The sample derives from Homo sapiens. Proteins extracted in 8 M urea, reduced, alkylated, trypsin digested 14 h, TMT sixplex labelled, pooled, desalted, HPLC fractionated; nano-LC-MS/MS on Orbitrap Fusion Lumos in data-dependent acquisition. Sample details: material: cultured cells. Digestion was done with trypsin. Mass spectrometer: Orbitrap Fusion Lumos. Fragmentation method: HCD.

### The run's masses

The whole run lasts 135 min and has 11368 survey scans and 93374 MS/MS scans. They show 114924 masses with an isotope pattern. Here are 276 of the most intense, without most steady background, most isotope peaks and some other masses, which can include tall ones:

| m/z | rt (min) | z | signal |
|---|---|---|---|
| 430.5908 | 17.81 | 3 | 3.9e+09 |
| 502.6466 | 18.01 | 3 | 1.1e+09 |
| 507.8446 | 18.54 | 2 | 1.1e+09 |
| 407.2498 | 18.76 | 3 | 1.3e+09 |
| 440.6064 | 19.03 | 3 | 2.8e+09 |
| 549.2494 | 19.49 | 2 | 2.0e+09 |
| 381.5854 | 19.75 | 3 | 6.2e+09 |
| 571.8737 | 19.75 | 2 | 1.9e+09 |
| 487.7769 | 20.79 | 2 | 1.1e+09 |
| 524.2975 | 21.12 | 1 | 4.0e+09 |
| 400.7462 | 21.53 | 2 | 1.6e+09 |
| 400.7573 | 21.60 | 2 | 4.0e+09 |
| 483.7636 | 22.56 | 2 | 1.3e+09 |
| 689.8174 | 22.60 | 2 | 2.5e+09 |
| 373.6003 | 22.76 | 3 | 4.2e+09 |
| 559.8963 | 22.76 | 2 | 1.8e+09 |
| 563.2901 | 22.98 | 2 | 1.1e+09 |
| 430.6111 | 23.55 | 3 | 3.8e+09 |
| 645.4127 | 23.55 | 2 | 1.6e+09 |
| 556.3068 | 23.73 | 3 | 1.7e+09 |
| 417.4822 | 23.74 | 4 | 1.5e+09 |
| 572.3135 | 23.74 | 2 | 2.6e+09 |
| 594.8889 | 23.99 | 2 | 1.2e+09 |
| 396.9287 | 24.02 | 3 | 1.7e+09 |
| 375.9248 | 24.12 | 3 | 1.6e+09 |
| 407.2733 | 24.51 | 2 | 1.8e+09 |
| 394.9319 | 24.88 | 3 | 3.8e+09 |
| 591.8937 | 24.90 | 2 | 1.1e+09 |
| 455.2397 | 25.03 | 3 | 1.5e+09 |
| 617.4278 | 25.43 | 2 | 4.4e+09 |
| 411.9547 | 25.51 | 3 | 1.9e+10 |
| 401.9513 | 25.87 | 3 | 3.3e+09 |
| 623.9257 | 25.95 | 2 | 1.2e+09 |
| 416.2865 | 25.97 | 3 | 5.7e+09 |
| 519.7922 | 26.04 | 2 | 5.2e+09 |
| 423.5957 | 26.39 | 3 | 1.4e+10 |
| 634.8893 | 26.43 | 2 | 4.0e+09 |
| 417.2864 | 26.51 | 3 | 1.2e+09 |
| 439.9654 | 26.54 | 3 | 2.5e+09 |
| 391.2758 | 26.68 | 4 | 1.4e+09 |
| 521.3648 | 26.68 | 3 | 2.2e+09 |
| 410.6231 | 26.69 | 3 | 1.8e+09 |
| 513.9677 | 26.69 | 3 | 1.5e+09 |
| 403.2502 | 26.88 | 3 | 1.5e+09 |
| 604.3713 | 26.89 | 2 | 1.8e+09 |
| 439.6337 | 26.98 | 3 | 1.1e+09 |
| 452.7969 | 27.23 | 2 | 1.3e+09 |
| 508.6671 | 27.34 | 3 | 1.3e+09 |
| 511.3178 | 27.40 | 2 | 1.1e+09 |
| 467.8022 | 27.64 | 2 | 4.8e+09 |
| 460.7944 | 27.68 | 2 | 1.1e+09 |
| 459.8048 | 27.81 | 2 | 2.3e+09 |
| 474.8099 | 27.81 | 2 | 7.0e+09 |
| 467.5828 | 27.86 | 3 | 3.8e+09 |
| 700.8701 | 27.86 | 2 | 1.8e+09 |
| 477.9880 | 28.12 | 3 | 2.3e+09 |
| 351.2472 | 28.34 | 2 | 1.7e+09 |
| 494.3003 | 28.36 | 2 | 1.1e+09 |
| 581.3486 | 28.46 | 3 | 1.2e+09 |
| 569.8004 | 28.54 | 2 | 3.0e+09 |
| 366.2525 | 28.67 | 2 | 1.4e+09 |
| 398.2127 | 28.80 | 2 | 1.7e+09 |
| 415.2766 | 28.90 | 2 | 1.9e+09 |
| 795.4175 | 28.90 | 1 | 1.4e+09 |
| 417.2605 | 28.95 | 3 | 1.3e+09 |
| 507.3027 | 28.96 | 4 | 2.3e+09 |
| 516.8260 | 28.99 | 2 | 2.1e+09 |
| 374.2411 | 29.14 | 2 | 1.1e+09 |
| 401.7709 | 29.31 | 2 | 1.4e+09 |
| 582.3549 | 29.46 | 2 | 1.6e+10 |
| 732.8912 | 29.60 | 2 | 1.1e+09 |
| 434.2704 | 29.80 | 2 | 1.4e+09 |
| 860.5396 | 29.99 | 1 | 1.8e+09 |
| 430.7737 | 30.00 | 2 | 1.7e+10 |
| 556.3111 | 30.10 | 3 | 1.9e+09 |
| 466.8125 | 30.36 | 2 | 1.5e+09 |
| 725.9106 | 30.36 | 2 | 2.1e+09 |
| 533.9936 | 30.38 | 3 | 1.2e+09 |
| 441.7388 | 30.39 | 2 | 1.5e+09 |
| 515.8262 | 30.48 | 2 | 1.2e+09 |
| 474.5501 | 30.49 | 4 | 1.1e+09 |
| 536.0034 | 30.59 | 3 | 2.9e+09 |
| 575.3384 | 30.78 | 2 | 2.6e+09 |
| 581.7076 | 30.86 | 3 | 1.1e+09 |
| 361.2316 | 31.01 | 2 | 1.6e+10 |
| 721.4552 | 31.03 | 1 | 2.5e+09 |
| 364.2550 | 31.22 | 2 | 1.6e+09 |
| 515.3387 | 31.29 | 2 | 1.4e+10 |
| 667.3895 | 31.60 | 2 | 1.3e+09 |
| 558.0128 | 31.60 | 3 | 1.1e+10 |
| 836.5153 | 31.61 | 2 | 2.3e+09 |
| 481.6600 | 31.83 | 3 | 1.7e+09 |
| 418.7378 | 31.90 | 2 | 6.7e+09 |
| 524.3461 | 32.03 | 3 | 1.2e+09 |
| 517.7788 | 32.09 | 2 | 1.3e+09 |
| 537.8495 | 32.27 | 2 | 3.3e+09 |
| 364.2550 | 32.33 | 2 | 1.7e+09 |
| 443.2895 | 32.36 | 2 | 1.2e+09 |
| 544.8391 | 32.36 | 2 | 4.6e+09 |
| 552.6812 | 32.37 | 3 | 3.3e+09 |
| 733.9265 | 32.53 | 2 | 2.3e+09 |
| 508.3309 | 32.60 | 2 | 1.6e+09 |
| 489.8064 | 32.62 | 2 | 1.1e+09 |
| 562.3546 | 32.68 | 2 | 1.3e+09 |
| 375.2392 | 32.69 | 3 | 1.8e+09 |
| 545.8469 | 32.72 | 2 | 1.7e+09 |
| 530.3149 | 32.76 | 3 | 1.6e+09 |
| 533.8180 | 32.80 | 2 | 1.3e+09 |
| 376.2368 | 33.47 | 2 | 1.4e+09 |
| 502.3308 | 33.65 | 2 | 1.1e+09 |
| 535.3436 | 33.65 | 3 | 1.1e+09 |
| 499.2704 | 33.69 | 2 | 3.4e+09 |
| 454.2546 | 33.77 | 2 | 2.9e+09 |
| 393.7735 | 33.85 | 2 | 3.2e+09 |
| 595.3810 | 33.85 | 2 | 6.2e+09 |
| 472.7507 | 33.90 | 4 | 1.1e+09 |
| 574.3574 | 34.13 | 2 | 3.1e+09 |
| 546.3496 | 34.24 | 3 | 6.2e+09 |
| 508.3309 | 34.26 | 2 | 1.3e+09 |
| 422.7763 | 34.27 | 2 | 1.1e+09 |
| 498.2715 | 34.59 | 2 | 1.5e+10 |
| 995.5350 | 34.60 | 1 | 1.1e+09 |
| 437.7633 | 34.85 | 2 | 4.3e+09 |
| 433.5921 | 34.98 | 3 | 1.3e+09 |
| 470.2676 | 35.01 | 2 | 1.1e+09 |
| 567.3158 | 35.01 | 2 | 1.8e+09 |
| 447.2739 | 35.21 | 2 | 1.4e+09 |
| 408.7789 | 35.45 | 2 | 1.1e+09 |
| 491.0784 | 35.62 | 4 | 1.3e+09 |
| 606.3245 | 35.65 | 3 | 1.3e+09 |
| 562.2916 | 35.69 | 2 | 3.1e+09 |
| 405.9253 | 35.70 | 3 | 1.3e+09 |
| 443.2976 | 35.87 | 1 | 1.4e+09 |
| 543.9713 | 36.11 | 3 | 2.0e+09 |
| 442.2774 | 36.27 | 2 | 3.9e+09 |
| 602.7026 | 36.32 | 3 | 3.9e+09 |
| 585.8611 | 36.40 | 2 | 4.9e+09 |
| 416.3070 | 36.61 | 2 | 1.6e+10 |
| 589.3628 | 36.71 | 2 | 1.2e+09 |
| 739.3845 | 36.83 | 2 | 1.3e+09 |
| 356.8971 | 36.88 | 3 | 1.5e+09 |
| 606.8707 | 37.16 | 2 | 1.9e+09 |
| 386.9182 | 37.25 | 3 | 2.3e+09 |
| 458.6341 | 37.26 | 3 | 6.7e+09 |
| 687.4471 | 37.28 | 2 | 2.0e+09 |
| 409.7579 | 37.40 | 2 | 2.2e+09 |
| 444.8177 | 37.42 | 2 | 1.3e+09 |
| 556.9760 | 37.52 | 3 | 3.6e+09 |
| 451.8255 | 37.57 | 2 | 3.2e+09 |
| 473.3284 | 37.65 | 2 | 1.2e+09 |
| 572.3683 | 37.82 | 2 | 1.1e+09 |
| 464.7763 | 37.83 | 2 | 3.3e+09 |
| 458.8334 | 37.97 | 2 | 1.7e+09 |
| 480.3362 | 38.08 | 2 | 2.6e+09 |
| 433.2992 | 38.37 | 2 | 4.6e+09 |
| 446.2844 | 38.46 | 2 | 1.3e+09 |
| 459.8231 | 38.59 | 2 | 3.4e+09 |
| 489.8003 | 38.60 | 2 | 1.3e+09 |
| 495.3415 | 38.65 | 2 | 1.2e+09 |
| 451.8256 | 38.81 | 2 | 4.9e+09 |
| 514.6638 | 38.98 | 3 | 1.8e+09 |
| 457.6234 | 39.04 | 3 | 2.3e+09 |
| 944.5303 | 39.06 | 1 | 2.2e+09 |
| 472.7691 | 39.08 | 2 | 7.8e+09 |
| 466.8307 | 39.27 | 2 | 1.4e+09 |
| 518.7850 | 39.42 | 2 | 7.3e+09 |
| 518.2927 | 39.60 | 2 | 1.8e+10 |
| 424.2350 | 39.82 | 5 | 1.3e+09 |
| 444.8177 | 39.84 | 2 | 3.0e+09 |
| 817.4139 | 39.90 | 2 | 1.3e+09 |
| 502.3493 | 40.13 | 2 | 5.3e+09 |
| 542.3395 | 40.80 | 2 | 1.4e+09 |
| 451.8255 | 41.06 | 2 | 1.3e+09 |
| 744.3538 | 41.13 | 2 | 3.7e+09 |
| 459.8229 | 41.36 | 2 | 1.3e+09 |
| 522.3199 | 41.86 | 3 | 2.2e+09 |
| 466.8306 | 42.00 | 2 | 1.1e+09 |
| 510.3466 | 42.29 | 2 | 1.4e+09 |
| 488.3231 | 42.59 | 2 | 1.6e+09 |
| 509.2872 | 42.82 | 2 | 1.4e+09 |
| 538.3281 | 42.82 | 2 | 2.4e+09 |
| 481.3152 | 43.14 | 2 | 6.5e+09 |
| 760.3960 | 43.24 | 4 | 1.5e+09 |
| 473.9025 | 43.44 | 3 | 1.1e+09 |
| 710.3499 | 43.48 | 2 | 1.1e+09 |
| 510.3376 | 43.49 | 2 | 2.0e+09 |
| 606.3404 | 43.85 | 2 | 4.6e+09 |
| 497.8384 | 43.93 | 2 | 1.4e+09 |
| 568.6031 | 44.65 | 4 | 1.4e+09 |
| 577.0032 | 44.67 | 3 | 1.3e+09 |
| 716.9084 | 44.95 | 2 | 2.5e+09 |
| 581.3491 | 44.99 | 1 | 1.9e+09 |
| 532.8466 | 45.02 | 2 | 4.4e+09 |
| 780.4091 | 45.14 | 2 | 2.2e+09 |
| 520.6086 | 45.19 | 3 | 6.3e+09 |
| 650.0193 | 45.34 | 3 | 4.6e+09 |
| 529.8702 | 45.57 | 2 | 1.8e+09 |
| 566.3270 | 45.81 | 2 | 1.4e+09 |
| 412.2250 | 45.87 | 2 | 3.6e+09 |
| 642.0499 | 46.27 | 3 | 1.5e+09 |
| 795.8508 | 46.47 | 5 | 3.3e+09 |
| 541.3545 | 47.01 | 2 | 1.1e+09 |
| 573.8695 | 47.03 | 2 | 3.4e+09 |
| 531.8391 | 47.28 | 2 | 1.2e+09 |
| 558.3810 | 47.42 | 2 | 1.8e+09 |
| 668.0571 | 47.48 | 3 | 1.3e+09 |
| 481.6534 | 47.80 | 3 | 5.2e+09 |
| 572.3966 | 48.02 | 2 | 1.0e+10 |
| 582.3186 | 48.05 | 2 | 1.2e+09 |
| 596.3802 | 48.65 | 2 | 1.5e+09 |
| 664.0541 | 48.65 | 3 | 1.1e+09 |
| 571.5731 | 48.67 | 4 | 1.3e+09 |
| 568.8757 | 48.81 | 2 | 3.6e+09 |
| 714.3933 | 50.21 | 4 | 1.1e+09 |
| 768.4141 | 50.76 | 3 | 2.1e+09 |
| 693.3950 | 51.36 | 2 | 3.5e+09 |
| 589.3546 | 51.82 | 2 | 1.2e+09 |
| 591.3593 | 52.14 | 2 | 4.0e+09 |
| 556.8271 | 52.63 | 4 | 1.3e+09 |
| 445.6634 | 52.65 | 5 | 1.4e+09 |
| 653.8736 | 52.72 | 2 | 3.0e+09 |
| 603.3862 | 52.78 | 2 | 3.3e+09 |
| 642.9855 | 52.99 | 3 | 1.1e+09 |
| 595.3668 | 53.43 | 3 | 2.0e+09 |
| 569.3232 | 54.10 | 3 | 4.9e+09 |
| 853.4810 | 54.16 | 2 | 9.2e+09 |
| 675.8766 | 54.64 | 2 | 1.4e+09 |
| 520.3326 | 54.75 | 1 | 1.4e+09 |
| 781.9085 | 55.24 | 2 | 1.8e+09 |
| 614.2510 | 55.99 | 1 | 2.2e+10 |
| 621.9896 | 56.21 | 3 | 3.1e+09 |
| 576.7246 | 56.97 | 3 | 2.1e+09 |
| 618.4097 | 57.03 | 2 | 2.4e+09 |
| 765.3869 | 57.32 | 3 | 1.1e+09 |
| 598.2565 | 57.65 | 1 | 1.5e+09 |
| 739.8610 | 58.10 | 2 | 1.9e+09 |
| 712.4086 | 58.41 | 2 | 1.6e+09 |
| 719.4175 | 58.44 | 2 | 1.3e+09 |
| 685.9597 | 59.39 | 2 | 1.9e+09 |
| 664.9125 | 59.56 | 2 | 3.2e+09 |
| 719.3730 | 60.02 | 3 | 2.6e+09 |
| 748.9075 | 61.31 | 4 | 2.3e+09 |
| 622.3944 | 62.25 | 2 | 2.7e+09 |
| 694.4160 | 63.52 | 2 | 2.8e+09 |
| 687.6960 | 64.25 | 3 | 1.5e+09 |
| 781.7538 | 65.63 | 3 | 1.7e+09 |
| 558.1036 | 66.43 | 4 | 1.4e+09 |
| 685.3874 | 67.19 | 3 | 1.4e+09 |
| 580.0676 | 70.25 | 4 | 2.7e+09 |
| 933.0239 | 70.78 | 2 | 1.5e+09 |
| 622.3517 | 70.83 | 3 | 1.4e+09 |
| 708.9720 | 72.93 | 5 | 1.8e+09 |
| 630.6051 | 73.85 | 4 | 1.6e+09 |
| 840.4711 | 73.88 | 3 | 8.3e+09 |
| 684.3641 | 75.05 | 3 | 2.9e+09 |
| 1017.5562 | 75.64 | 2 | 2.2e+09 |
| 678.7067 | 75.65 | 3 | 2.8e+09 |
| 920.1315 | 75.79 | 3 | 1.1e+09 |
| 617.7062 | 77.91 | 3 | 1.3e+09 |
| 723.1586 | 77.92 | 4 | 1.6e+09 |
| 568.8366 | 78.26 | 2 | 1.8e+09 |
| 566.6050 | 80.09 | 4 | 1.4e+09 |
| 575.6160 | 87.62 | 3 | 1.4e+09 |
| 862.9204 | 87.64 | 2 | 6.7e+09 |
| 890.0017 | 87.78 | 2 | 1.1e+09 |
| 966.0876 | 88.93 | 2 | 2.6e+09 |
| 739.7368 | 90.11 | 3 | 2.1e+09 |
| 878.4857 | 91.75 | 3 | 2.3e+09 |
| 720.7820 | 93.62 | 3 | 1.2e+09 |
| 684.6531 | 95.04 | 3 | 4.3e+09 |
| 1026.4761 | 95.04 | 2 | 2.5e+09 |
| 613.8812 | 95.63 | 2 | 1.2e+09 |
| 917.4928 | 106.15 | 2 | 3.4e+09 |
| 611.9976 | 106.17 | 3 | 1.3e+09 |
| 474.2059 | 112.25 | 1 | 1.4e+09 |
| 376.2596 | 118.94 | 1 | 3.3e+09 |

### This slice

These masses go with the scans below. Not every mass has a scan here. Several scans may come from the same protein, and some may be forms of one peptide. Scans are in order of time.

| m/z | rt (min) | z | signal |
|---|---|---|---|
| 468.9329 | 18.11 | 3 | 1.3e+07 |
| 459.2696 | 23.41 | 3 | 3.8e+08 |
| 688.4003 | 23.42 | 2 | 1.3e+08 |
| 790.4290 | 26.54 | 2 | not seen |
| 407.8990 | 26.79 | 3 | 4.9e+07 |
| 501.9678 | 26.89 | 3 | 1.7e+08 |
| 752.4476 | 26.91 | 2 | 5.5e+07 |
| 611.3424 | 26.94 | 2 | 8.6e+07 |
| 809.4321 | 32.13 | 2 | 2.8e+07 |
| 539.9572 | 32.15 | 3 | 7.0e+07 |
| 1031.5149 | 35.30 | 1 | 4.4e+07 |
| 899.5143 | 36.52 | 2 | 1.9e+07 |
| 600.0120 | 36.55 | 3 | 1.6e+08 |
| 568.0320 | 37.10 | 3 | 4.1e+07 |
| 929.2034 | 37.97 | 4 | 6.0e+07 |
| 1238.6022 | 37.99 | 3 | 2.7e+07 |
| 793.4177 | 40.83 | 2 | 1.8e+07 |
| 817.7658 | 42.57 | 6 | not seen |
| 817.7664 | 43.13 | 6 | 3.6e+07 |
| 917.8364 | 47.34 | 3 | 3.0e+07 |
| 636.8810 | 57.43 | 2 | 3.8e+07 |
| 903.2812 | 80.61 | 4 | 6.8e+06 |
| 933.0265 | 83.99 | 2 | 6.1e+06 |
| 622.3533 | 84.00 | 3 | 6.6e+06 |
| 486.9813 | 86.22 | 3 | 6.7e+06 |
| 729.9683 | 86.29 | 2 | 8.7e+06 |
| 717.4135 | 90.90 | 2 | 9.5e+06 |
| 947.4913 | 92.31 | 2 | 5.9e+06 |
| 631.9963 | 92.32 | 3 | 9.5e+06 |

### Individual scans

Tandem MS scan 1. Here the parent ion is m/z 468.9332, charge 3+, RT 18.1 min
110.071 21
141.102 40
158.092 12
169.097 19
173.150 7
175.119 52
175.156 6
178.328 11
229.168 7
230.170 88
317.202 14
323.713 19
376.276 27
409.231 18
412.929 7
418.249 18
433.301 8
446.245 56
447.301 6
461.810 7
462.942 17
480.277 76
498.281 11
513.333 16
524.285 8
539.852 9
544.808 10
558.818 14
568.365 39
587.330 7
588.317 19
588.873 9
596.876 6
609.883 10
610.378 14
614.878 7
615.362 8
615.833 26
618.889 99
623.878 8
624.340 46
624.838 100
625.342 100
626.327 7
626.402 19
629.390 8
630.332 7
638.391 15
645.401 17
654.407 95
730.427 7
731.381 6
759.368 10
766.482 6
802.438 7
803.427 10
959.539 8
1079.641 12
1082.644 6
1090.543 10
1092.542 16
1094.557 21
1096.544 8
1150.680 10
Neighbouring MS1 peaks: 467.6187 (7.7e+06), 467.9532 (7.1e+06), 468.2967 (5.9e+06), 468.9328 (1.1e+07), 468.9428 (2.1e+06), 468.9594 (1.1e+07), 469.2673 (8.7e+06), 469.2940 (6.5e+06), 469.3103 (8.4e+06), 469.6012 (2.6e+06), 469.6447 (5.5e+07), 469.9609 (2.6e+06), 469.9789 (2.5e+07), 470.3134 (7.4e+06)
Interpreted peaks: 175.119 y1, 323.713 y4^2, 959.539 y7, 480.277 y7^2, 317.202 b1, 446.245 b2, 630.332 b4, 759.368 b5, 558.818 b6^2, 587.330 b7^2, 615.833 b8^2, 158.092 y1-17, 629.390 y4-17, 418.249 a2, 731.381 a5, 230.170 cleaved tag
Sequences that fit:
* (tmt)-SEPSEK(tmt)GGR (prob. 99%)

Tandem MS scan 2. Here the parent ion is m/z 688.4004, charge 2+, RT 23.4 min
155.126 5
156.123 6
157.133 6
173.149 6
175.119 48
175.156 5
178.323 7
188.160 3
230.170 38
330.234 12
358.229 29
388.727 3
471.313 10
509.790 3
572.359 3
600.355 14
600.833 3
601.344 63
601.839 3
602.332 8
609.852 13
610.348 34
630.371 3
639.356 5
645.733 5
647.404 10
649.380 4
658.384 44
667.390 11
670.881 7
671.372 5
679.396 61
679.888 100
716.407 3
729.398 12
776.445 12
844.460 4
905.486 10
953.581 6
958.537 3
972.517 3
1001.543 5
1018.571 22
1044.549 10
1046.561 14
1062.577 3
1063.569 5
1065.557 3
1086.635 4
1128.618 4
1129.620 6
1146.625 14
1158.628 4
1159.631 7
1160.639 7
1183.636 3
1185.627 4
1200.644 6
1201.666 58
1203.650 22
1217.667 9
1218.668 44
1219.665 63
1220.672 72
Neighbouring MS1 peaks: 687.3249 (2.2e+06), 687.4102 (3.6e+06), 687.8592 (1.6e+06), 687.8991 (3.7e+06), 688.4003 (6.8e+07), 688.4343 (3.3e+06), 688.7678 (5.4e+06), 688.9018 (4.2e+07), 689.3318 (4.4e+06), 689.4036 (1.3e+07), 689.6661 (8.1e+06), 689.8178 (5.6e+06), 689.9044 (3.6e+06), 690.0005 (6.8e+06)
Interpreted peaks: 175.119 y1, 647.404 y3, 776.445 y4, 388.727 y4^2, 905.486 y5, 1018.571 y6, 509.790 y6^2, 358.229 b1, 471.313 b2, 600.355 b3, 729.398 b4, 601.344 b6^2, 630.371 y3-17, 1001.543 y6-17, 330.234 a1, 572.359 a3, 679.396 prec-18^2, 679.888 prec-17^2, 602.332 internal-EK(tmt)D, 230.170 cleaved tag
Sequences that fit:
* (tmt)-QLEEK(tmt)DR (prob. 99%)

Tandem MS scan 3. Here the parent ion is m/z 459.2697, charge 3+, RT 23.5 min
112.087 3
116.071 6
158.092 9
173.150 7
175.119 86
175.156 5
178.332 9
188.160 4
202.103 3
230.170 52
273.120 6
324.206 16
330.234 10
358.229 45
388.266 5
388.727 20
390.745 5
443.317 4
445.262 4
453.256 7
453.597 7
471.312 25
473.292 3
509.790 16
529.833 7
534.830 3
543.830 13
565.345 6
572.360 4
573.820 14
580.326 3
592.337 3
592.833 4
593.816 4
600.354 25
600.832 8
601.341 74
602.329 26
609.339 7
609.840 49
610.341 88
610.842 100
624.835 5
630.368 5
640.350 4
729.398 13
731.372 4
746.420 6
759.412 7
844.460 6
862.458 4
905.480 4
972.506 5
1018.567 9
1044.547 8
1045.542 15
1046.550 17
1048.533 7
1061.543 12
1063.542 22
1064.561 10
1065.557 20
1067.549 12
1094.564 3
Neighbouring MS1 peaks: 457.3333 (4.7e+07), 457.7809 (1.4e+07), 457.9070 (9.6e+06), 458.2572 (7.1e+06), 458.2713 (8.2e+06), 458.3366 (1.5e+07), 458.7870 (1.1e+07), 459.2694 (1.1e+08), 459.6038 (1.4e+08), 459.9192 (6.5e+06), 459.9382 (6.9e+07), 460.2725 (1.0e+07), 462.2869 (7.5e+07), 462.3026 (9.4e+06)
The same neutral mass as scan 2, in a different charge state and at about the same time. Shared peaks include that scan's b3, b4, b6^2, y1, y4^2, y5, y6 and y6^2.
Interpreted peaks: 175.119 y1, 324.206 y3^2, 388.727 y4^2, 905.480 y5, 1018.567 y6, 509.790 y6^2, 358.229 b1, 471.312 b2, 600.354 b3, 729.398 b4, 543.830 b5^2, 601.341 b6^2, 158.092 y1-17, 273.120 y2-17, 759.412 y4-17, 534.830 b5-18^2, 592.337 b6-18^2, 592.833 b6-17^2, 330.234 a1, 443.317 a2, 572.360 a3, 453.597 prec-17^3, 473.292 internal-K(tmt)D, 731.372 internal-EEK(tmt)D, 112.087 immonium R-17, 230.170 cleaved tag
Sequences that fit:
* (tmt)-QLEEK(tmt)DR (prob. 99%)

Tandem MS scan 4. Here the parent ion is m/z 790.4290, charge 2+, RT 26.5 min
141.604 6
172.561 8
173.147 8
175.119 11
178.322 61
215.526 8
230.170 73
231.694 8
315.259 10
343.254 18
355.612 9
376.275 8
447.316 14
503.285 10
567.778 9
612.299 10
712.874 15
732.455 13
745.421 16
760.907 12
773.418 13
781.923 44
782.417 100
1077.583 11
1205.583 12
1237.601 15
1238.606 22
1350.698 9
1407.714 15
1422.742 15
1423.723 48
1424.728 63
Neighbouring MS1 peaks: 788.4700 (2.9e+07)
Interpreted peaks: 376.275 y1, 447.316 y2, 732.455 y4, 1077.583 y7, 1237.601 y8, 343.254 b1, 503.285 b2, 315.259 a1, 781.923 prec-17^2, 230.170 cleaved tag, 1238.606 y8 M+1
Sequences that fit:
* (tmt)-IC(cam)SEEERAK(tmt) (prob. 99%)

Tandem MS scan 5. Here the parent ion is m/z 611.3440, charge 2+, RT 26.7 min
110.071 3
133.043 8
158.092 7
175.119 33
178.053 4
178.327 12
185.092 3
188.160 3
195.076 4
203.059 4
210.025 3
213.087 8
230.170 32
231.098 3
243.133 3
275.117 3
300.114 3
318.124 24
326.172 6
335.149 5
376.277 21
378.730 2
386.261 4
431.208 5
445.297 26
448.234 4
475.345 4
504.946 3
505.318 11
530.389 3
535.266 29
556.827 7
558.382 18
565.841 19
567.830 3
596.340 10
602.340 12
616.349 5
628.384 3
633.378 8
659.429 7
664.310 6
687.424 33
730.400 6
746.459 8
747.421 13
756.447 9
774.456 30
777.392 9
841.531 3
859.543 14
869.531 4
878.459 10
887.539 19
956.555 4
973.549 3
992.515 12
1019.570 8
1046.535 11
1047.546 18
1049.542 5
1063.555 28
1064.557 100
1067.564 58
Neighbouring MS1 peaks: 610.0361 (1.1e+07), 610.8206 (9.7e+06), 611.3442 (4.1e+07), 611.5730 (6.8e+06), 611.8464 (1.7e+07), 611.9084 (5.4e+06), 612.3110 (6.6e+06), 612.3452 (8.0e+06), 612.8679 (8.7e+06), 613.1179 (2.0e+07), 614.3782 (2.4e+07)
Interpreted peaks: 175.119 y1, 335.149 y2, 448.234 y3, 535.266 y4, 664.310 y5, 777.392 y6, 567.830 y7^2, 445.297 b2, 558.382 b3, 687.424 b4, 774.456 b5, 887.539 b6, 158.092 y1-17, 318.124 y2-17, 431.208 y3-17, 756.447 b5-18, 378.730 b5-18^2, 869.531 b6-18, 530.389 a3, 659.429 a4, 746.459 a5, 859.543 a6, 602.340 prec-18^2, 133.043 immonium C(cam), 230.170 cleaved tag
Sequences that fit:
* SK(tmt)LESLC(cam)R (prob. 99%)

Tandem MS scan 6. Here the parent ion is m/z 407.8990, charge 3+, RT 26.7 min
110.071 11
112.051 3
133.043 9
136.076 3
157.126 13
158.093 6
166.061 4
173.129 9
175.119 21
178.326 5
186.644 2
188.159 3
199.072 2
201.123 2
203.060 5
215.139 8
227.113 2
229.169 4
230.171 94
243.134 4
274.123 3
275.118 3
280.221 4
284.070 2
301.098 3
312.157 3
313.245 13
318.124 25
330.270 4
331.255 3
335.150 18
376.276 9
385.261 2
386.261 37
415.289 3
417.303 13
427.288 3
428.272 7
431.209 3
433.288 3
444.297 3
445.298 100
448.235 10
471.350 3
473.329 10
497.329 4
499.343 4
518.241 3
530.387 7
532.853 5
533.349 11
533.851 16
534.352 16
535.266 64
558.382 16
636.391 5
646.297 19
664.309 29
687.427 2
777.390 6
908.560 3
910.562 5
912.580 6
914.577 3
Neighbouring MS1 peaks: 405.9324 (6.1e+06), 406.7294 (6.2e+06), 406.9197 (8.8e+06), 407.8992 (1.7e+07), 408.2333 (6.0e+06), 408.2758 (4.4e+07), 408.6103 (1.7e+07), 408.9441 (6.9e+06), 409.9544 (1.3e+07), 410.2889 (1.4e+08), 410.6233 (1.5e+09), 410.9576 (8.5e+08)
Same neutral mass as scan 5, in a different charge state and at about the same time. Recurring here: that scan's b3, b4, y1, y2, y3, y4, y5 and y6.
Interpreted peaks: 175.119 y1, 335.150 y2, 448.235 y3, 535.266 y4, 664.309 y5, 777.390 y6, 445.298 b2, 558.382 b3, 687.427 b4, 158.093 y1-17, 318.124 y2-17, 431.209 y3-17, 518.241 y4-17, 646.297 y5-18, 427.288 b2-18, 428.272 b2-17, 417.303 a2, 530.387 a3, 173.129 internal-SL-28, 201.123 internal-SL, 215.139 internal-LE-28, 243.134 internal-LE, 274.123 internal-LC(cam), 471.350 internal-K(tmt)L, 133.043 immonium C(cam), 230.171 cleaved tag
Sequences that fit:
* SK(tmt)LESLC(cam)R (prob. 99%)

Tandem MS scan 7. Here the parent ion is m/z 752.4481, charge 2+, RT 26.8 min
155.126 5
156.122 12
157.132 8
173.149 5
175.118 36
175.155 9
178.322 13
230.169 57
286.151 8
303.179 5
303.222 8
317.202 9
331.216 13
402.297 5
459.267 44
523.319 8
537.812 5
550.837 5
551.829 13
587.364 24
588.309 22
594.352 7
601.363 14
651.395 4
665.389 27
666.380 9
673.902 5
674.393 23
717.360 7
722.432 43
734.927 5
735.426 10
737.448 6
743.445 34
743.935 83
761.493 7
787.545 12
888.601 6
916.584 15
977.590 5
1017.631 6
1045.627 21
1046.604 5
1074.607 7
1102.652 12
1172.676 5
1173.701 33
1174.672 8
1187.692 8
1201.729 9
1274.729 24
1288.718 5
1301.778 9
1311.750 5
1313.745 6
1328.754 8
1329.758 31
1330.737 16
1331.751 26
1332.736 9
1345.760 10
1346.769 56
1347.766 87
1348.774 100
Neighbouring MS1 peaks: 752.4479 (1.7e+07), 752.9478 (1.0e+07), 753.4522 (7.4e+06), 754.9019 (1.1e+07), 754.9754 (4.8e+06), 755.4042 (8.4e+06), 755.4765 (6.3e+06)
Interpreted peaks: 175.118 y1, 303.179 y2, 459.267 y4, 588.309 y5, 717.360 y6, 1074.607 y7, 537.812 y7^2, 1187.692 y8, 594.352 y8^2, 317.202 b1, 787.545 b3, 916.584 b4, 1045.627 b5, 523.319 b5^2, 1102.652 b6, 551.829 b6^2, 1201.729 b7, 601.363 b7^2, 665.389 b8^2, 286.151 y2-17, 1311.750 b8-18, 402.297 a2, 1017.631 a5, 743.445 prec-18^2, 743.935 prec-17^2, 230.169 cleaved tag
Sequences that fit:
* (tmt)-SLK(tmt)EEGVQR (prob. 99%)

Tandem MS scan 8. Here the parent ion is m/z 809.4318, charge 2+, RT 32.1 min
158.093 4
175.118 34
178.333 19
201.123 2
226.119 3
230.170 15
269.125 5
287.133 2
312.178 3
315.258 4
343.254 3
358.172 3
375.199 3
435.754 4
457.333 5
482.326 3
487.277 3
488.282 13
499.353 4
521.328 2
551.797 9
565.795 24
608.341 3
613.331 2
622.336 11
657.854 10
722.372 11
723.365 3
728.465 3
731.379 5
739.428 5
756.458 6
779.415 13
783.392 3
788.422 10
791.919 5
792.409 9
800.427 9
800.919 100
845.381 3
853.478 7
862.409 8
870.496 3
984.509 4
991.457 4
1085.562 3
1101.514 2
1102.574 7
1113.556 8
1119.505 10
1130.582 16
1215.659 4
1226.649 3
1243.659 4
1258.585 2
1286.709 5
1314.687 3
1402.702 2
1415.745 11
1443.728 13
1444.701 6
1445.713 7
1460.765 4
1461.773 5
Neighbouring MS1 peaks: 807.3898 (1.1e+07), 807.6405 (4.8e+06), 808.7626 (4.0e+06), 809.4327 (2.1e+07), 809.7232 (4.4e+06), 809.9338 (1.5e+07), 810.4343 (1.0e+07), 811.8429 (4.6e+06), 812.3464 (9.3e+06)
Interpreted peaks: 175.118 y1, 375.199 y3, 488.282 y4, 862.409 y7, 991.457 y8, 1119.505 y9, 343.254 b1, 499.353 b2, 756.458 b4, 870.496 b5, 435.754 b5^2, 1130.582 b7, 565.795 b7^2, 1243.659 b8, 622.336 b8^2, 1314.687 b9, 657.854 b9^2, 1443.728 b10, 722.372 b10^2, 158.093 y1-17, 287.133 y2-17, 358.172 y3-17, 845.381 y7-17, 1101.514 y9-18, 1258.585 y10-17, 482.326 b2-17, 739.428 b4-17, 853.478 b5-17, 984.509 b6-17, 1113.556 b7-17, 1226.649 b8-17, 613.331 b8-18^2, 315.258 a1, 728.465 a4, 1286.709 a9, 1415.745 a10, 800.427 prec-18^2, 800.919 prec-17^2, 230.170 cleaved tag
Sequences that fit:
* (tmt)-LRQENMELAER (prob. 99%)

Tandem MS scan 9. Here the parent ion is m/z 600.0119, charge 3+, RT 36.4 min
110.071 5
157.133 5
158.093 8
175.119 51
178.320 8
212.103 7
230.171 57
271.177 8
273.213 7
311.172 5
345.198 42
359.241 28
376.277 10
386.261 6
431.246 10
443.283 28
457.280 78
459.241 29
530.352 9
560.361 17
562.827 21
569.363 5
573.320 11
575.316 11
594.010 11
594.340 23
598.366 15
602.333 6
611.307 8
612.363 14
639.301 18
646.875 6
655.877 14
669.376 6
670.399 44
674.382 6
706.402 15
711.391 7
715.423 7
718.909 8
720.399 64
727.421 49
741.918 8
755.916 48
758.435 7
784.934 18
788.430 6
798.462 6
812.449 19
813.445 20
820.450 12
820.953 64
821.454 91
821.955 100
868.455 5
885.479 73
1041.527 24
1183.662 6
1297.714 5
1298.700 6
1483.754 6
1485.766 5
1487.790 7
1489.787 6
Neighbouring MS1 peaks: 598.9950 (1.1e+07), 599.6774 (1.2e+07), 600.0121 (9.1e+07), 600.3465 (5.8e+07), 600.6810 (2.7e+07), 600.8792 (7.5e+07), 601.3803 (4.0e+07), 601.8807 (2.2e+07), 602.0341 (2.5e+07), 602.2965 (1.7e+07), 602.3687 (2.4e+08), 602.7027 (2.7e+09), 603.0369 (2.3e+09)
Interpreted peaks: 175.119 y1, 359.241 y3, 575.316 y5, 674.382 y6, 788.430 y7, 885.479 y8, 670.399 y10^2, 727.421 y11^2, 345.198 b1, 459.241 b2, 457.280 b4^2, 562.827 b6^2, 612.363 b7^2, 655.877 b8^2, 720.399 b9^2, 755.916 b10^2, 158.093 y1-17, 271.177 y2-17, 868.455 y8-17, 718.909 y11-17^2, 646.875 b8-18^2, 711.391 b9-18^2, 431.246 a2, 594.010 prec-18^3, 594.340 prec-17^3, 212.103 internal-NP, 311.172 internal-PNV, 569.363 internal-NPK(tmt), 230.171 cleaved tag
Sequences that fit:
* (tmt)-DNPK(tmt)PNVSEALR (prob. 99%)

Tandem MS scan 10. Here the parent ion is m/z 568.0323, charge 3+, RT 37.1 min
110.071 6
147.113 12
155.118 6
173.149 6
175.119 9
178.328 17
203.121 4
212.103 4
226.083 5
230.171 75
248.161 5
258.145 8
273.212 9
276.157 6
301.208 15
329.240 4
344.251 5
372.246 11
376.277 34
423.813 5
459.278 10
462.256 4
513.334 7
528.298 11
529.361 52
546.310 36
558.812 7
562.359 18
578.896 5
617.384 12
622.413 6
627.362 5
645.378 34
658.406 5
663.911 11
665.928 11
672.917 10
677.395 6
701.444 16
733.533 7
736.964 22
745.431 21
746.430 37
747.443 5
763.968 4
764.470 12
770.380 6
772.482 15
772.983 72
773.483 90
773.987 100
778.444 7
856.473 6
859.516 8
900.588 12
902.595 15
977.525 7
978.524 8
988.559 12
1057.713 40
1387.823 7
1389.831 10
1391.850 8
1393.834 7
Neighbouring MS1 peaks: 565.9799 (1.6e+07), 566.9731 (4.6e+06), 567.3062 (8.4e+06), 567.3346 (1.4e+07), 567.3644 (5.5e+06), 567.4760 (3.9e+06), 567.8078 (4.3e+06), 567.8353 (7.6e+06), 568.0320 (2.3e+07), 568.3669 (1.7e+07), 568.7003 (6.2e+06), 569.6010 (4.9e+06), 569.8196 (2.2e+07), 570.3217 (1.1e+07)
Interpreted peaks: 376.277 y1, 733.533 y2, 423.813 y3^2, 1057.713 y5, 529.361 y5^2, 578.896 y6^2, 622.413 y7^2, 665.928 y8^2, 701.444 y9^2, 301.208 b1, 372.246 b2, 459.278 b3, 546.310 b4, 645.378 b5, 856.473 b7, 663.911 b9^2, 528.298 b4-18, 627.362 b5-18, 273.212 a1, 344.251 a2, 617.384 a5, 562.359 prec-17^3, 230.171 cleaved tag
Sequences that fit:
* (tmt)-AASSVPNLK(tmt)K(tmt) (prob. 99%)

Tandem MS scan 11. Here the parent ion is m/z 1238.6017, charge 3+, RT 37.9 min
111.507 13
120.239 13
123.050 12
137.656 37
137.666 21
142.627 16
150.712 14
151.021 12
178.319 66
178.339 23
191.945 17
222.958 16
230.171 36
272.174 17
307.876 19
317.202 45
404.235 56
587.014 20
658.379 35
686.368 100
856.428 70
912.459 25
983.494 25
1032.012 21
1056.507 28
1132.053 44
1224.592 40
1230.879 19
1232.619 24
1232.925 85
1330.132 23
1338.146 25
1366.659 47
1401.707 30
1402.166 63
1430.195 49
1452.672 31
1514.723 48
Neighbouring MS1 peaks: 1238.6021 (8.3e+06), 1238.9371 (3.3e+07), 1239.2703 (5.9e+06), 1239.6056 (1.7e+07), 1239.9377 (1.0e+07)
Interpreted peaks: 272.174 y2, 856.428 y9, 1056.507 y11, 1032.012 y21^2, 1224.592 y25^2, 1514.723 y31^2, 317.202 b1, 404.235 b2, 686.368 b5, 912.459 b7, 983.494 b8, 1232.925 prec-17^3, 230.171 cleaved tag
Sequences that fit:
* (tmt)-SSPGQPEAGPEGAQERPSQAAPAVEAEGPGSSQAPR (prob. 90%)

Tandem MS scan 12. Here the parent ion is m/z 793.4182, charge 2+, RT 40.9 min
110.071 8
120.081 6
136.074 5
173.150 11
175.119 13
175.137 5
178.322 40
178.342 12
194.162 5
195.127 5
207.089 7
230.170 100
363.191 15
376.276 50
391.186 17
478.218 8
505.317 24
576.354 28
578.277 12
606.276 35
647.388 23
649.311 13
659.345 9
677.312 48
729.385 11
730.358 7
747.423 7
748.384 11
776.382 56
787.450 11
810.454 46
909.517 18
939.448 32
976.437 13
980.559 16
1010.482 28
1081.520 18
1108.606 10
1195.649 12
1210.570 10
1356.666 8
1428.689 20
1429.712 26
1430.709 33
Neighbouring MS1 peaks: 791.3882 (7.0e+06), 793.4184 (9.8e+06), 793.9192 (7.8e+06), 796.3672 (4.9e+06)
Interpreted peaks: 376.276 y1, 505.317 y2, 576.354 y3, 647.388 y4, 810.454 y5, 909.517 y6, 980.559 y7, 606.276 b3, 677.312 b4, 776.382 b5, 939.448 b6, 1010.482 b7, 1081.520 b8, 1210.570 b9, 578.277 a3, 748.384 a5, 136.074 immonium Y, 230.170 cleaved tag
Sequences that fit:
* (tmt)-C(cam)SQ(deam)AVYAAEK(tmt) (prob. 35%)

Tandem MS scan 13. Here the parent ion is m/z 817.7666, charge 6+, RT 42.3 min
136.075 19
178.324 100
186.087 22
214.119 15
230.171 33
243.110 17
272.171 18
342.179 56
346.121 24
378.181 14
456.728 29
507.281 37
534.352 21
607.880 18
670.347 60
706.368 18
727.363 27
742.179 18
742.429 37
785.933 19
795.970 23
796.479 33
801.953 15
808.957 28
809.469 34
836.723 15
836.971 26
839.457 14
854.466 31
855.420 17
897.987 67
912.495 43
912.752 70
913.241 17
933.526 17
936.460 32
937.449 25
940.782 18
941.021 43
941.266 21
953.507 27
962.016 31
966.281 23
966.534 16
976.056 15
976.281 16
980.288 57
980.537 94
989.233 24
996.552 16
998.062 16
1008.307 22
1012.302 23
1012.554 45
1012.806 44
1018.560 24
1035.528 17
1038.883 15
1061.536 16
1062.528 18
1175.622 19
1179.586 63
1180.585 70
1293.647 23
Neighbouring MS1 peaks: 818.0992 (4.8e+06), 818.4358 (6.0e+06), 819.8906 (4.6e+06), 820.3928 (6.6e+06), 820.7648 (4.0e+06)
Interpreted peaks: 534.352 y3, 839.457 y14^2, 507.281 b3, 670.347 b4, 727.363 b5, 855.420 b6, 1179.586 b20^2, 136.075 immonium Y, 230.171 cleaved tag
Sequences that fit:
* (tmt)-GYGYGQGAGTLSTDK(tmt)GESLGIK(tmt)HEEAPGHRPTTNPN(deam)ASK(tmt) with an M+1 precursor (prob. 40%)
* (tmt)-GYGYGQGAGTLSTDK(tmt)GESLGIK(tmt)HEEAPGHRPTTN(deam)PNASK(tmt) with an M+1 precursor (prob. 20%)

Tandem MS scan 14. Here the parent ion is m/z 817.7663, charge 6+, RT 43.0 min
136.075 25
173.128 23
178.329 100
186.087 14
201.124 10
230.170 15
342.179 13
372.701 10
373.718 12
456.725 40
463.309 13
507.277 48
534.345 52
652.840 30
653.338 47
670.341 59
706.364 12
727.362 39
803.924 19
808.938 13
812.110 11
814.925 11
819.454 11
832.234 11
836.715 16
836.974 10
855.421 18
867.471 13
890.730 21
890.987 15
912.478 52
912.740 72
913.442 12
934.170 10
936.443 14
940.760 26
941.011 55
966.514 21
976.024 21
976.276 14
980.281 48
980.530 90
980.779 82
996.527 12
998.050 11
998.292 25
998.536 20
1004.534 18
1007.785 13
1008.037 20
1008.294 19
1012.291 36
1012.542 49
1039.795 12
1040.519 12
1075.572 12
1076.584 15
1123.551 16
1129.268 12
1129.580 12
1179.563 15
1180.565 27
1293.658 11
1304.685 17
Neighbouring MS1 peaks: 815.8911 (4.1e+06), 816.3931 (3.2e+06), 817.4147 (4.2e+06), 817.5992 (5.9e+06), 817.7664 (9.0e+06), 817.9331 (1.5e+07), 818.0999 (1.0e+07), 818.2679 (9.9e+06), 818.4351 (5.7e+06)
Interpreted peaks: 463.309 y2, 534.345 y3, 373.718 y5^2, 803.924 y13^2, 867.471 y20^3, 934.170 y22^3, 507.277 b3, 670.341 b4, 727.362 b5, 855.421 b6, 186.087 internal-GAG, 136.075 immonium Y, 230.170 cleaved tag
Sequences that fit:
* (tmt)-GYGYGQGAGTLSTDK(tmt)GESLGIK(tmt)HEEAPGHRPTTNPN(deam)ASK(tmt) with an M+1 precursor (prob. 85%)
* (tmt)-GYGYGQGAGTLSTDK(tmt)GESLGIK(tmt)HEEAPGHRPTTN(deam)PNASK(tmt) with an M+1 precursor (prob. 5%)

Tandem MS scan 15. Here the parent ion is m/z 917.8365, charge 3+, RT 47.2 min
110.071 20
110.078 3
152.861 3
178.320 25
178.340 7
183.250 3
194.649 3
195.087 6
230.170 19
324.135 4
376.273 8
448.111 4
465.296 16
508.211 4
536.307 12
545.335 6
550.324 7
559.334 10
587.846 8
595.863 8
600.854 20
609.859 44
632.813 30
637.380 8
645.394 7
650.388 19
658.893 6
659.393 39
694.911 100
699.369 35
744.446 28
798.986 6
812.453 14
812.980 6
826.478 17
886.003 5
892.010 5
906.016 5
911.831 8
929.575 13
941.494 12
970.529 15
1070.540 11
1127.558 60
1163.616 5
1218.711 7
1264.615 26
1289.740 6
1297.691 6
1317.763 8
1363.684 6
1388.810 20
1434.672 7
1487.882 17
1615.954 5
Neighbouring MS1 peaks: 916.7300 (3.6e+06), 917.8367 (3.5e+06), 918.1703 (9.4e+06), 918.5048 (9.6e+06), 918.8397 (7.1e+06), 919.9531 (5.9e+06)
Interpreted peaks: 376.273 y1, 536.307 y2, 699.369 y3, 812.453 y4, 941.494 y5, 1070.540 y6, 1127.558 y7, 1264.615 y8, 632.813 y8^2, 1363.684 y9, 929.575 b4, 465.296 b4^2, 559.334 b6^2, 1218.711 b7, 609.859 b7^2, 659.393 b8^2, 1388.810 b9, 694.911 b9^2, 1487.882 b10, 744.446 b10^2, 812.980 b11^2, 970.529 b14^2, 550.324 b6-18^2, 600.854 b7-18^2, 650.388 b8-18^2, 911.831 prec-18^3, 195.087 internal-HG, 110.071 immonium H, 230.170 cleaved tag
Sequences that fit:
* (tmt)-K(tmt)NLDSTTVAVHGEEIYC(cam)K(tmt) (prob. 99%)

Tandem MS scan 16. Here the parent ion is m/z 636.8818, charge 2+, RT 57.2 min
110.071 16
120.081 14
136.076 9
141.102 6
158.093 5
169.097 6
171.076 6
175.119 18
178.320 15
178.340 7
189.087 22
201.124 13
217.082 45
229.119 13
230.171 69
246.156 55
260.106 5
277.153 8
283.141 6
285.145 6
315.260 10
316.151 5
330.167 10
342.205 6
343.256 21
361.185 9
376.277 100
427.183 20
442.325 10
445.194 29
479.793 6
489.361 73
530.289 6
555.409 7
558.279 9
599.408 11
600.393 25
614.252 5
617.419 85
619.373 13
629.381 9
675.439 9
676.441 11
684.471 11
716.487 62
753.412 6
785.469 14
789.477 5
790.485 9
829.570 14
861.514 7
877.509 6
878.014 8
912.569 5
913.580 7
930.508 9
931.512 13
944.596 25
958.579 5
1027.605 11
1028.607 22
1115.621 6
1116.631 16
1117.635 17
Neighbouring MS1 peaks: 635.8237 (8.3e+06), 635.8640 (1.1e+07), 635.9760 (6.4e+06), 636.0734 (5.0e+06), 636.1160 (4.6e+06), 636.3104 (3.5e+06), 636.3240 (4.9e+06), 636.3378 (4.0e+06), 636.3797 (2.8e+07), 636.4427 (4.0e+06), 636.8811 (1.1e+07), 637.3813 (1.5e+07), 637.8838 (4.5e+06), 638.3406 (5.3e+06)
Interpreted peaks: -
Sequences that fit: unidentified

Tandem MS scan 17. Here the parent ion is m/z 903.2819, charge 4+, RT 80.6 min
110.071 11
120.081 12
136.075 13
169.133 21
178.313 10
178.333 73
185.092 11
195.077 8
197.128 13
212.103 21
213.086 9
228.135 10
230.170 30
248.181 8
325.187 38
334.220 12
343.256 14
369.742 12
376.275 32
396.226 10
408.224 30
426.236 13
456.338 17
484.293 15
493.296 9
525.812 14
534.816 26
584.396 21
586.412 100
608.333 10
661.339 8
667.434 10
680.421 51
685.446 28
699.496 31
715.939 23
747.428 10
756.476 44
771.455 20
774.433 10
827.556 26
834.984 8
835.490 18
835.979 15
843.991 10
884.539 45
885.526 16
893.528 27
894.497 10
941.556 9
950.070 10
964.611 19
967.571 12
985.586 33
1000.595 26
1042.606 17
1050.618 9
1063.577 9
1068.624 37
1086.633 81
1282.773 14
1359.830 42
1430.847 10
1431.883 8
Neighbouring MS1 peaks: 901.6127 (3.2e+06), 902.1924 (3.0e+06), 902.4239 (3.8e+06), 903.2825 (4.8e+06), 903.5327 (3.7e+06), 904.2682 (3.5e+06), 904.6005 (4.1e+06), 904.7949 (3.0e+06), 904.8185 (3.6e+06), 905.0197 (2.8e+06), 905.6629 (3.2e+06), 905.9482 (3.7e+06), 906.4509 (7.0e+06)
Interpreted peaks: 376.275 y1, 586.412 y3, 699.496 y4, 827.556 y5, 964.611 y6, 1359.830 y10, 680.421 y10^2, 715.939 y11^2, 843.991 y13^2, 893.528 y14^2, 950.070 y15^2, 1000.595 y16^2, 343.256 b1, 456.338 b2, 584.396 b3, 685.446 b4, 756.476 b5, 884.539 b6, 985.586 b7, 1086.633 b8, 771.455 y12-17^2, 835.490 y13-17^2, 941.556 y15-17^2, 667.434 b4-18, 967.571 b7-18, 1068.624 b8-18, 169.133 internal-PV-28, 197.128 internal-PV, 228.135 internal-VQ, 325.187 internal-PVQ, 396.226 internal-PLGQ, 426.236 internal-TPVQ, 661.339 internal-PLGQHQ, 110.071 immonium H, 230.170 cleaved tag
Sequences that fit:
* (tmt)-IIQTAQTTPVQTVTIVQQAPLGQHQLPIK(tmt) (prob. 99%)

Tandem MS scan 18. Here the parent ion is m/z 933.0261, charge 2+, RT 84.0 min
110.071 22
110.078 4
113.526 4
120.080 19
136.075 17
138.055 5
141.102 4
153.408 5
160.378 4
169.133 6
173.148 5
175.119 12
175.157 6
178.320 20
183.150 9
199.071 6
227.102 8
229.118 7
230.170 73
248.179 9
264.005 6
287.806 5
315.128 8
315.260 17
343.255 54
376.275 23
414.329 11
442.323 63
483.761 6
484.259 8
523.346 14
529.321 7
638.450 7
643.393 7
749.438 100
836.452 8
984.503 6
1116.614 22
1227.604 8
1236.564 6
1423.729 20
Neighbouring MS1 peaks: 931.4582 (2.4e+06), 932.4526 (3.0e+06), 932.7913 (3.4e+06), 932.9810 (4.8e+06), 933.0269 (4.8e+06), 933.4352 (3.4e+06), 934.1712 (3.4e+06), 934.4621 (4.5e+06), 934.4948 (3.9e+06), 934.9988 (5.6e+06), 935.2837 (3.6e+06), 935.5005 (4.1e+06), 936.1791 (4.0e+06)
Interpreted peaks: 376.275 y1, 523.346 y2, 749.438 y4, 1227.604 y8, 1423.729 y10, 343.255 b1, 442.323 b2, 638.450 b4, 1116.614 b8, 315.260 a1, 414.329 a2, 227.102 internal-PE, 120.080 immonium F, 230.170 cleaved tag
Sequences that fit:
* (tmt)-LVPVSFEDPEFK(tmt) (prob. 99%)

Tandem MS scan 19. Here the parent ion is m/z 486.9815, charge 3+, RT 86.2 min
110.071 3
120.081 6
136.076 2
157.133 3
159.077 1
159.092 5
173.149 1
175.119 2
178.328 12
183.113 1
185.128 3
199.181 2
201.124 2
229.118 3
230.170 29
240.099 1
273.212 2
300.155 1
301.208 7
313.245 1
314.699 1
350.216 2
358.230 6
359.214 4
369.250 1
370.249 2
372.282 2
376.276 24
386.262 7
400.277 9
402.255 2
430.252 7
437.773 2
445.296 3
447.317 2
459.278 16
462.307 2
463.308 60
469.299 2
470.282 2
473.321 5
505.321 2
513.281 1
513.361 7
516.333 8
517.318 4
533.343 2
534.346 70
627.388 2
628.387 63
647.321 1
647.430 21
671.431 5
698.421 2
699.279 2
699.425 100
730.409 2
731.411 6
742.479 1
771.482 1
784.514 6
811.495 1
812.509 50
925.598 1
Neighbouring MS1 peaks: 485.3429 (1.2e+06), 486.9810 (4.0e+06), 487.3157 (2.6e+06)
Interpreted peaks: 376.276 y1, 463.308 y2, 534.346 y3, 647.430 y4, 301.208 b1, 400.277 b2, 513.361 b3, 628.387 b4, 699.425 b5, 812.509 b6, 925.598 b7, 445.296 y2-18, 516.333 y3-18, 517.318 y3-17, 273.212 a1, 372.282 a2, 671.431 a5, 784.514 a6, 157.133 internal-AL-28, 159.077 internal-AS, 185.128 internal-AL, 201.124 internal-LD-28, 229.118 internal-LD, 300.155 internal-LDA, 369.250 internal-ALLA, 230.170 cleaved tag
Sequences that fit:
* (tmt)-AVLDALLASK(tmt) (prob. 99%)

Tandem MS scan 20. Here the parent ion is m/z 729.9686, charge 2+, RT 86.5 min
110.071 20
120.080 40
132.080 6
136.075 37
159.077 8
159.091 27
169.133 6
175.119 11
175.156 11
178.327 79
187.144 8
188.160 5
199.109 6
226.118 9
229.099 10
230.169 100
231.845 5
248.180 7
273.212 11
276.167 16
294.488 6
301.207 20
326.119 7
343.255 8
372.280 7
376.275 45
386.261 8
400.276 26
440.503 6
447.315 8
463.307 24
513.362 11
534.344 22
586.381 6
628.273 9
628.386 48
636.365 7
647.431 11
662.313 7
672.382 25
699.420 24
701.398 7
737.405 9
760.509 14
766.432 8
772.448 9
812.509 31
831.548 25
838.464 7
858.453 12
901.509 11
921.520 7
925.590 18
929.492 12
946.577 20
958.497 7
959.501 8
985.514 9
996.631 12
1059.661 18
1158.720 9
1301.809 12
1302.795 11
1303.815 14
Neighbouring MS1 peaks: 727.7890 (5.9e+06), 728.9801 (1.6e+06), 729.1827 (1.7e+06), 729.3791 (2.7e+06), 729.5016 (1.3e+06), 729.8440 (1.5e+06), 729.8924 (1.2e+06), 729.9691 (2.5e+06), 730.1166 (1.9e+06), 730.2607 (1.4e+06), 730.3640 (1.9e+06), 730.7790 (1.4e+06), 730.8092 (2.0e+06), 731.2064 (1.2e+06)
The same neutral mass as scan 19, at another charge and at about the same time. The peaks in common include scan 19's b4, b5, b6, b7, y1, y2, y3 and y4.
Interpreted peaks: 376.275 y1, 463.307 y2, 534.344 y3, 647.431 y4, 760.509 y5, 831.548 y6, 946.577 y7, 1059.661 y8, 1158.720 y9, 301.207 b1, 400.276 b2, 513.362 b3, 628.386 b4, 699.420 b5, 812.509 b6, 925.590 b7, 996.631 b8, 273.212 a1, 372.280 a2, 230.169 cleaved tag
Sequences that fit:
* (tmt)-AVLDALLASK(tmt) (prob. 99%)

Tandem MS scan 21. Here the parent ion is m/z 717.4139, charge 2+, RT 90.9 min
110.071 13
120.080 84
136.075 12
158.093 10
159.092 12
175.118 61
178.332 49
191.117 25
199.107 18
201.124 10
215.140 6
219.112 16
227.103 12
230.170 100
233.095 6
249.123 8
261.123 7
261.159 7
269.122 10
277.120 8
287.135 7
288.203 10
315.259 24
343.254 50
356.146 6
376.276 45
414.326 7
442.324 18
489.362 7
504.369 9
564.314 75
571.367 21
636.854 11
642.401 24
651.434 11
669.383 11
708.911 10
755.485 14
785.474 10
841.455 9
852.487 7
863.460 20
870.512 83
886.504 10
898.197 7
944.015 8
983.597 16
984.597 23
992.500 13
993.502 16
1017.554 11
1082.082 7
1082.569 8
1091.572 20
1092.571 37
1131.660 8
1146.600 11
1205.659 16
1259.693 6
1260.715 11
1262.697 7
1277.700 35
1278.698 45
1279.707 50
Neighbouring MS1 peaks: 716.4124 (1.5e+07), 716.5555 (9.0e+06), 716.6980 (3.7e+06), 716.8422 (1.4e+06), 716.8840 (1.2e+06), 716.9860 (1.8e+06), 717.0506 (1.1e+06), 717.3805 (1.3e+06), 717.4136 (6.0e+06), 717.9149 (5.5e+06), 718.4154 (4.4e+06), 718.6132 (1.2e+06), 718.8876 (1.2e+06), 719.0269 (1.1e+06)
Interpreted peaks: 175.118 y1, 564.314 y4, 863.460 y7, 992.500 y8, 1091.572 y9, 343.254 b1, 442.324 b2, 571.367 b3, 642.401 b4, 755.485 b5, 870.512 b6, 983.597 b7, 158.093 y1-17, 287.135 y2-17, 315.259 a1, 414.326 a2, 249.123 internal-FE-28, 261.159 internal-LF, 277.120 internal-FE, 120.080 immonium F, 230.170 cleaved tag
Sequences that fit:
* (tmt)-LVEALDLFER (prob. 99%)

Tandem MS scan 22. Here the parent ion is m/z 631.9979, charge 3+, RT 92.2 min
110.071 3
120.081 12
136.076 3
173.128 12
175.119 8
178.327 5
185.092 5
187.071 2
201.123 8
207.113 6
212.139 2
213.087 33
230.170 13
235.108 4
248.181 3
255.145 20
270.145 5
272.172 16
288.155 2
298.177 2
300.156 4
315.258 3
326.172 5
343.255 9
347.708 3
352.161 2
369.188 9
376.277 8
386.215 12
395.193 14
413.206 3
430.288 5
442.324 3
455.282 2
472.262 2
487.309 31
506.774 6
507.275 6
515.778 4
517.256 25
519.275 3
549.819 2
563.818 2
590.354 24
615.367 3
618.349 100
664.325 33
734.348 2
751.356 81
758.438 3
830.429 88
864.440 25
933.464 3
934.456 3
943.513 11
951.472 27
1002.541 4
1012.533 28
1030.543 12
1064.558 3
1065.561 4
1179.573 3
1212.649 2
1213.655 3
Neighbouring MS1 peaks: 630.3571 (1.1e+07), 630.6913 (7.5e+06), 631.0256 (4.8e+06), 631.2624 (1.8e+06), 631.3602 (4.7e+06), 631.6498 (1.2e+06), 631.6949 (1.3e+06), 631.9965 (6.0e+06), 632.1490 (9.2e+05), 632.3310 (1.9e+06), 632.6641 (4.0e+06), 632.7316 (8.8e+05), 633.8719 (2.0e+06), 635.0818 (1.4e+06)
Interpreted peaks: 175.119 y1, 272.172 y2, 386.215 y3, 517.256 y4, 664.325 y5, 751.356 y6, 864.440 y7, 951.472 y8, 1064.558 y9, 343.255 b1, 430.288 b2, 487.309 b3, 618.349 b4, 830.429 b6, 943.513 b7, 1030.543 b8, 255.145 y2-17, 369.188 y3-17, 933.464 y8-18, 1012.533 b8-18, 1212.649 b10-18, 315.258 a1, 590.354 a4, 173.128 internal-LS-28, 185.092 internal-PD-28, 201.123 internal-LS, 207.113 internal-SF-28, 213.087 internal-PD, 235.108 internal-SF, 270.145 internal-SLS-18, 288.155 internal-SLS, 326.172 internal-PDL, 413.206 internal-PDLS, 120.081 immonium F, 230.170 cleaved tag, 1065.561 y9 M+1, 1213.655 b10-18 M+1
Sequences that fit:
* (tmt)-LSGMPDLSLSFMNPR (prob. 99%)

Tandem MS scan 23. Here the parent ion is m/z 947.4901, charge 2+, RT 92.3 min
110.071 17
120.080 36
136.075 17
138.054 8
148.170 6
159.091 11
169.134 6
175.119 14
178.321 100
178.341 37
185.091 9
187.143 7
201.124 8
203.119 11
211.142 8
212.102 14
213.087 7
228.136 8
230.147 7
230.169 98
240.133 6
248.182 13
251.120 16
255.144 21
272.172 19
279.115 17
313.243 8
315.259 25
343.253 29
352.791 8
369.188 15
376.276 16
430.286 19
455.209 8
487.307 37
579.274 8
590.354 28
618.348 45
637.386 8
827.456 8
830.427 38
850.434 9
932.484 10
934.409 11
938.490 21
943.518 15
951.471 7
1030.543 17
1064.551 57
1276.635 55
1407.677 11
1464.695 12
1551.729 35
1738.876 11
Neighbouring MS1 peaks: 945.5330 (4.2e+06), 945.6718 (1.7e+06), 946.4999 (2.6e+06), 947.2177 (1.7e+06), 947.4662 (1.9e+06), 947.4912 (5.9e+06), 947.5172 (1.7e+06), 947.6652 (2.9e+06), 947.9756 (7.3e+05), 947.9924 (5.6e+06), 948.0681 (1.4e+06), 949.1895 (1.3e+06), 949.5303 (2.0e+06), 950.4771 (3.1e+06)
Same neutral mass as scan 22, in a different charge state and at about the same time. Shared peaks include that scan's b4, b6, b7, b8, y1, y2, y8 and y9.
Interpreted peaks: 175.119 y1, 272.172 y2, 951.471 y8, 1064.551 y9, 1276.635 y11, 1407.677 y12, 1464.695 y13, 1551.729 y14, 343.253 b1, 430.286 b2, 487.307 b3, 618.348 b4, 830.427 b6, 943.518 b7, 1030.543 b8, 255.144 y2-17, 369.188 y3-17, 315.259 a1, 590.354 a4, 938.490 prec-18^2, 185.091 internal-PD-28, 201.124 internal-LS, 212.102 internal-NP, 213.087 internal-PD, 251.120 internal-FM-28, 279.115 internal-FM, 120.080 immonium F, 230.169 cleaved tag
Sequences that fit:
* (tmt)-LSGMPDLSLSFMNPR (prob. 99%)

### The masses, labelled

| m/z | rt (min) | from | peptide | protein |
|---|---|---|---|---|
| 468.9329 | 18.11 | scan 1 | (tmt)-SEPSEK(tmt)GGR | MAP1S |
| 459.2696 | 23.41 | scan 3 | (tmt)-QLEEK(tmt)DR | CHCHD3 |
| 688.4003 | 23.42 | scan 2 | (tmt)-QLEEK(tmt)DR | CHCHD3 |
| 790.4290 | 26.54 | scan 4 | (tmt)-IC(cam)SEEERAK(tmt) | CHCHD3 |
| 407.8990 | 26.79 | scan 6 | SK(tmt)LESLC(cam)R | TXLNA (or a close relative) |
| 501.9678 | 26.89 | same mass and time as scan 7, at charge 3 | (tmt)-SLK(tmt)EEGVQR | TXLNA |
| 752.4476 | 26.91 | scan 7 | (tmt)-SLK(tmt)EEGVQR | TXLNA |
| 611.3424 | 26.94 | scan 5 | SK(tmt)LESLC(cam)R | TXLNA (or a close relative) |
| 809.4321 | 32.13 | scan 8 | (tmt)-LRQENMELAER | TXLNA |
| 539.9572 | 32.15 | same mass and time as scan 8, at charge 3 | (tmt)-LRQENMELAER | TXLNA |
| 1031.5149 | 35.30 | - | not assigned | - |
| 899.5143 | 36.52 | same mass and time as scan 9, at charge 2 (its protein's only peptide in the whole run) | (tmt)-DNPK(tmt)PNVSEALR | KGD4 (rests on one peptide) |
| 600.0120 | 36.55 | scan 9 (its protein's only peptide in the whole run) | (tmt)-DNPK(tmt)PNVSEALR | KGD4 (rests on one peptide) |
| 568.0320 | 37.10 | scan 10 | (tmt)-AASSVPNLK(tmt)K(tmt) | MAP1S |
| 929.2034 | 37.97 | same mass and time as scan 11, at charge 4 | (tmt)-SSPGQPEAGPEGAQERPSQAAPAVEAEGPGSSQAPR | TXLNA |
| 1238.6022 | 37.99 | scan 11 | (tmt)-SSPGQPEAGPEGAQERPSQAAPAVEAEGPGSSQAPR | TXLNA |
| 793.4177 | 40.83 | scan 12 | (tmt)-C(cam)SQ(deam)AVYAAEK(tmt) (only a guess) | CSRP1, if the peptide is right |
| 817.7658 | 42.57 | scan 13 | (tmt)-GYGYGQGAGTLSTDK(tmt)GESLGIK(tmt)HEEAPGHRPTTNPN(deam)ASK(tmt) with an M+1 precursor (only a guess) | CSRP1, if the peptide is right |
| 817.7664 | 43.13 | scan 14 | (tmt)-GYGYGQGAGTLSTDK(tmt)GESLGIK(tmt)HEEAPGHRPTTNPN(deam)ASK(tmt) with an M+1 precursor | CSRP1 |
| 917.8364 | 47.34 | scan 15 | (tmt)-K(tmt)NLDSTTVAVHGEEIYC(cam)K(tmt) | CSRP1 |
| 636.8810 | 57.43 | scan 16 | not assigned | - |
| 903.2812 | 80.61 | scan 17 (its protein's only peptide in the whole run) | (tmt)-IIQTAQTTPVQTVTIVQQAPLGQHQLPIK(tmt) | FOXK2 (rests on one peptide) |
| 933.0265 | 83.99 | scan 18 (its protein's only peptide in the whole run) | (tmt)-LVPVSFEDPEFK(tmt) | ATE1 (rests on one peptide) |
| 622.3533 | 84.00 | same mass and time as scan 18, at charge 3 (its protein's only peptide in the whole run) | (tmt)-LVPVSFEDPEFK(tmt) | ATE1 (rests on one peptide) |
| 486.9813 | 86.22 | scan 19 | (tmt)-AVLDALLASK(tmt) | MAP1S |
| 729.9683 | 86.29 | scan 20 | (tmt)-AVLDALLASK(tmt) | MAP1S |
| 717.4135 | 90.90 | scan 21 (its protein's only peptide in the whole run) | (tmt)-LVEALDLFER | PTCD1 (rests on one peptide) |
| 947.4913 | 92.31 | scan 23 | (tmt)-LSGMPDLSLSFMNPR | AP3M1 |
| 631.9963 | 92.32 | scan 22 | (tmt)-LSGMPDLSLSFMNPR | AP3M1 |

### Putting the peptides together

- Scans 1, 10, 19 and 20: 3 peptides of Microtubule-associated protein 1S (MAP1S, Q66K74). These scans cover residues 544-553, 903-911 and 991-1000 of its 1059 residues.
- Scans 2, 3 and 4: 2 peptides of MICOS complex subunit MIC19 (CHCHD3, Q9NX63). These scans cover residues 111-119 and 126-132 of its 227 residues.
- Scans 5, 6, 7, 8 and 11: 4 peptides of Alpha-taxilin (TXLNA, P40222). These scans cover residues 18-53, 239-246, 254-262 and 298-308 of its 546 residues. 1 of the peptides could also come from a close relative.
- Scans 14 and 15: 2 peptides of Cysteine and glycine-rich protein 1 (CSRP1, P21291). These scans cover residues 42-59 and 70-108 of its 193 residues. Scans 12 and 13 may belong here too.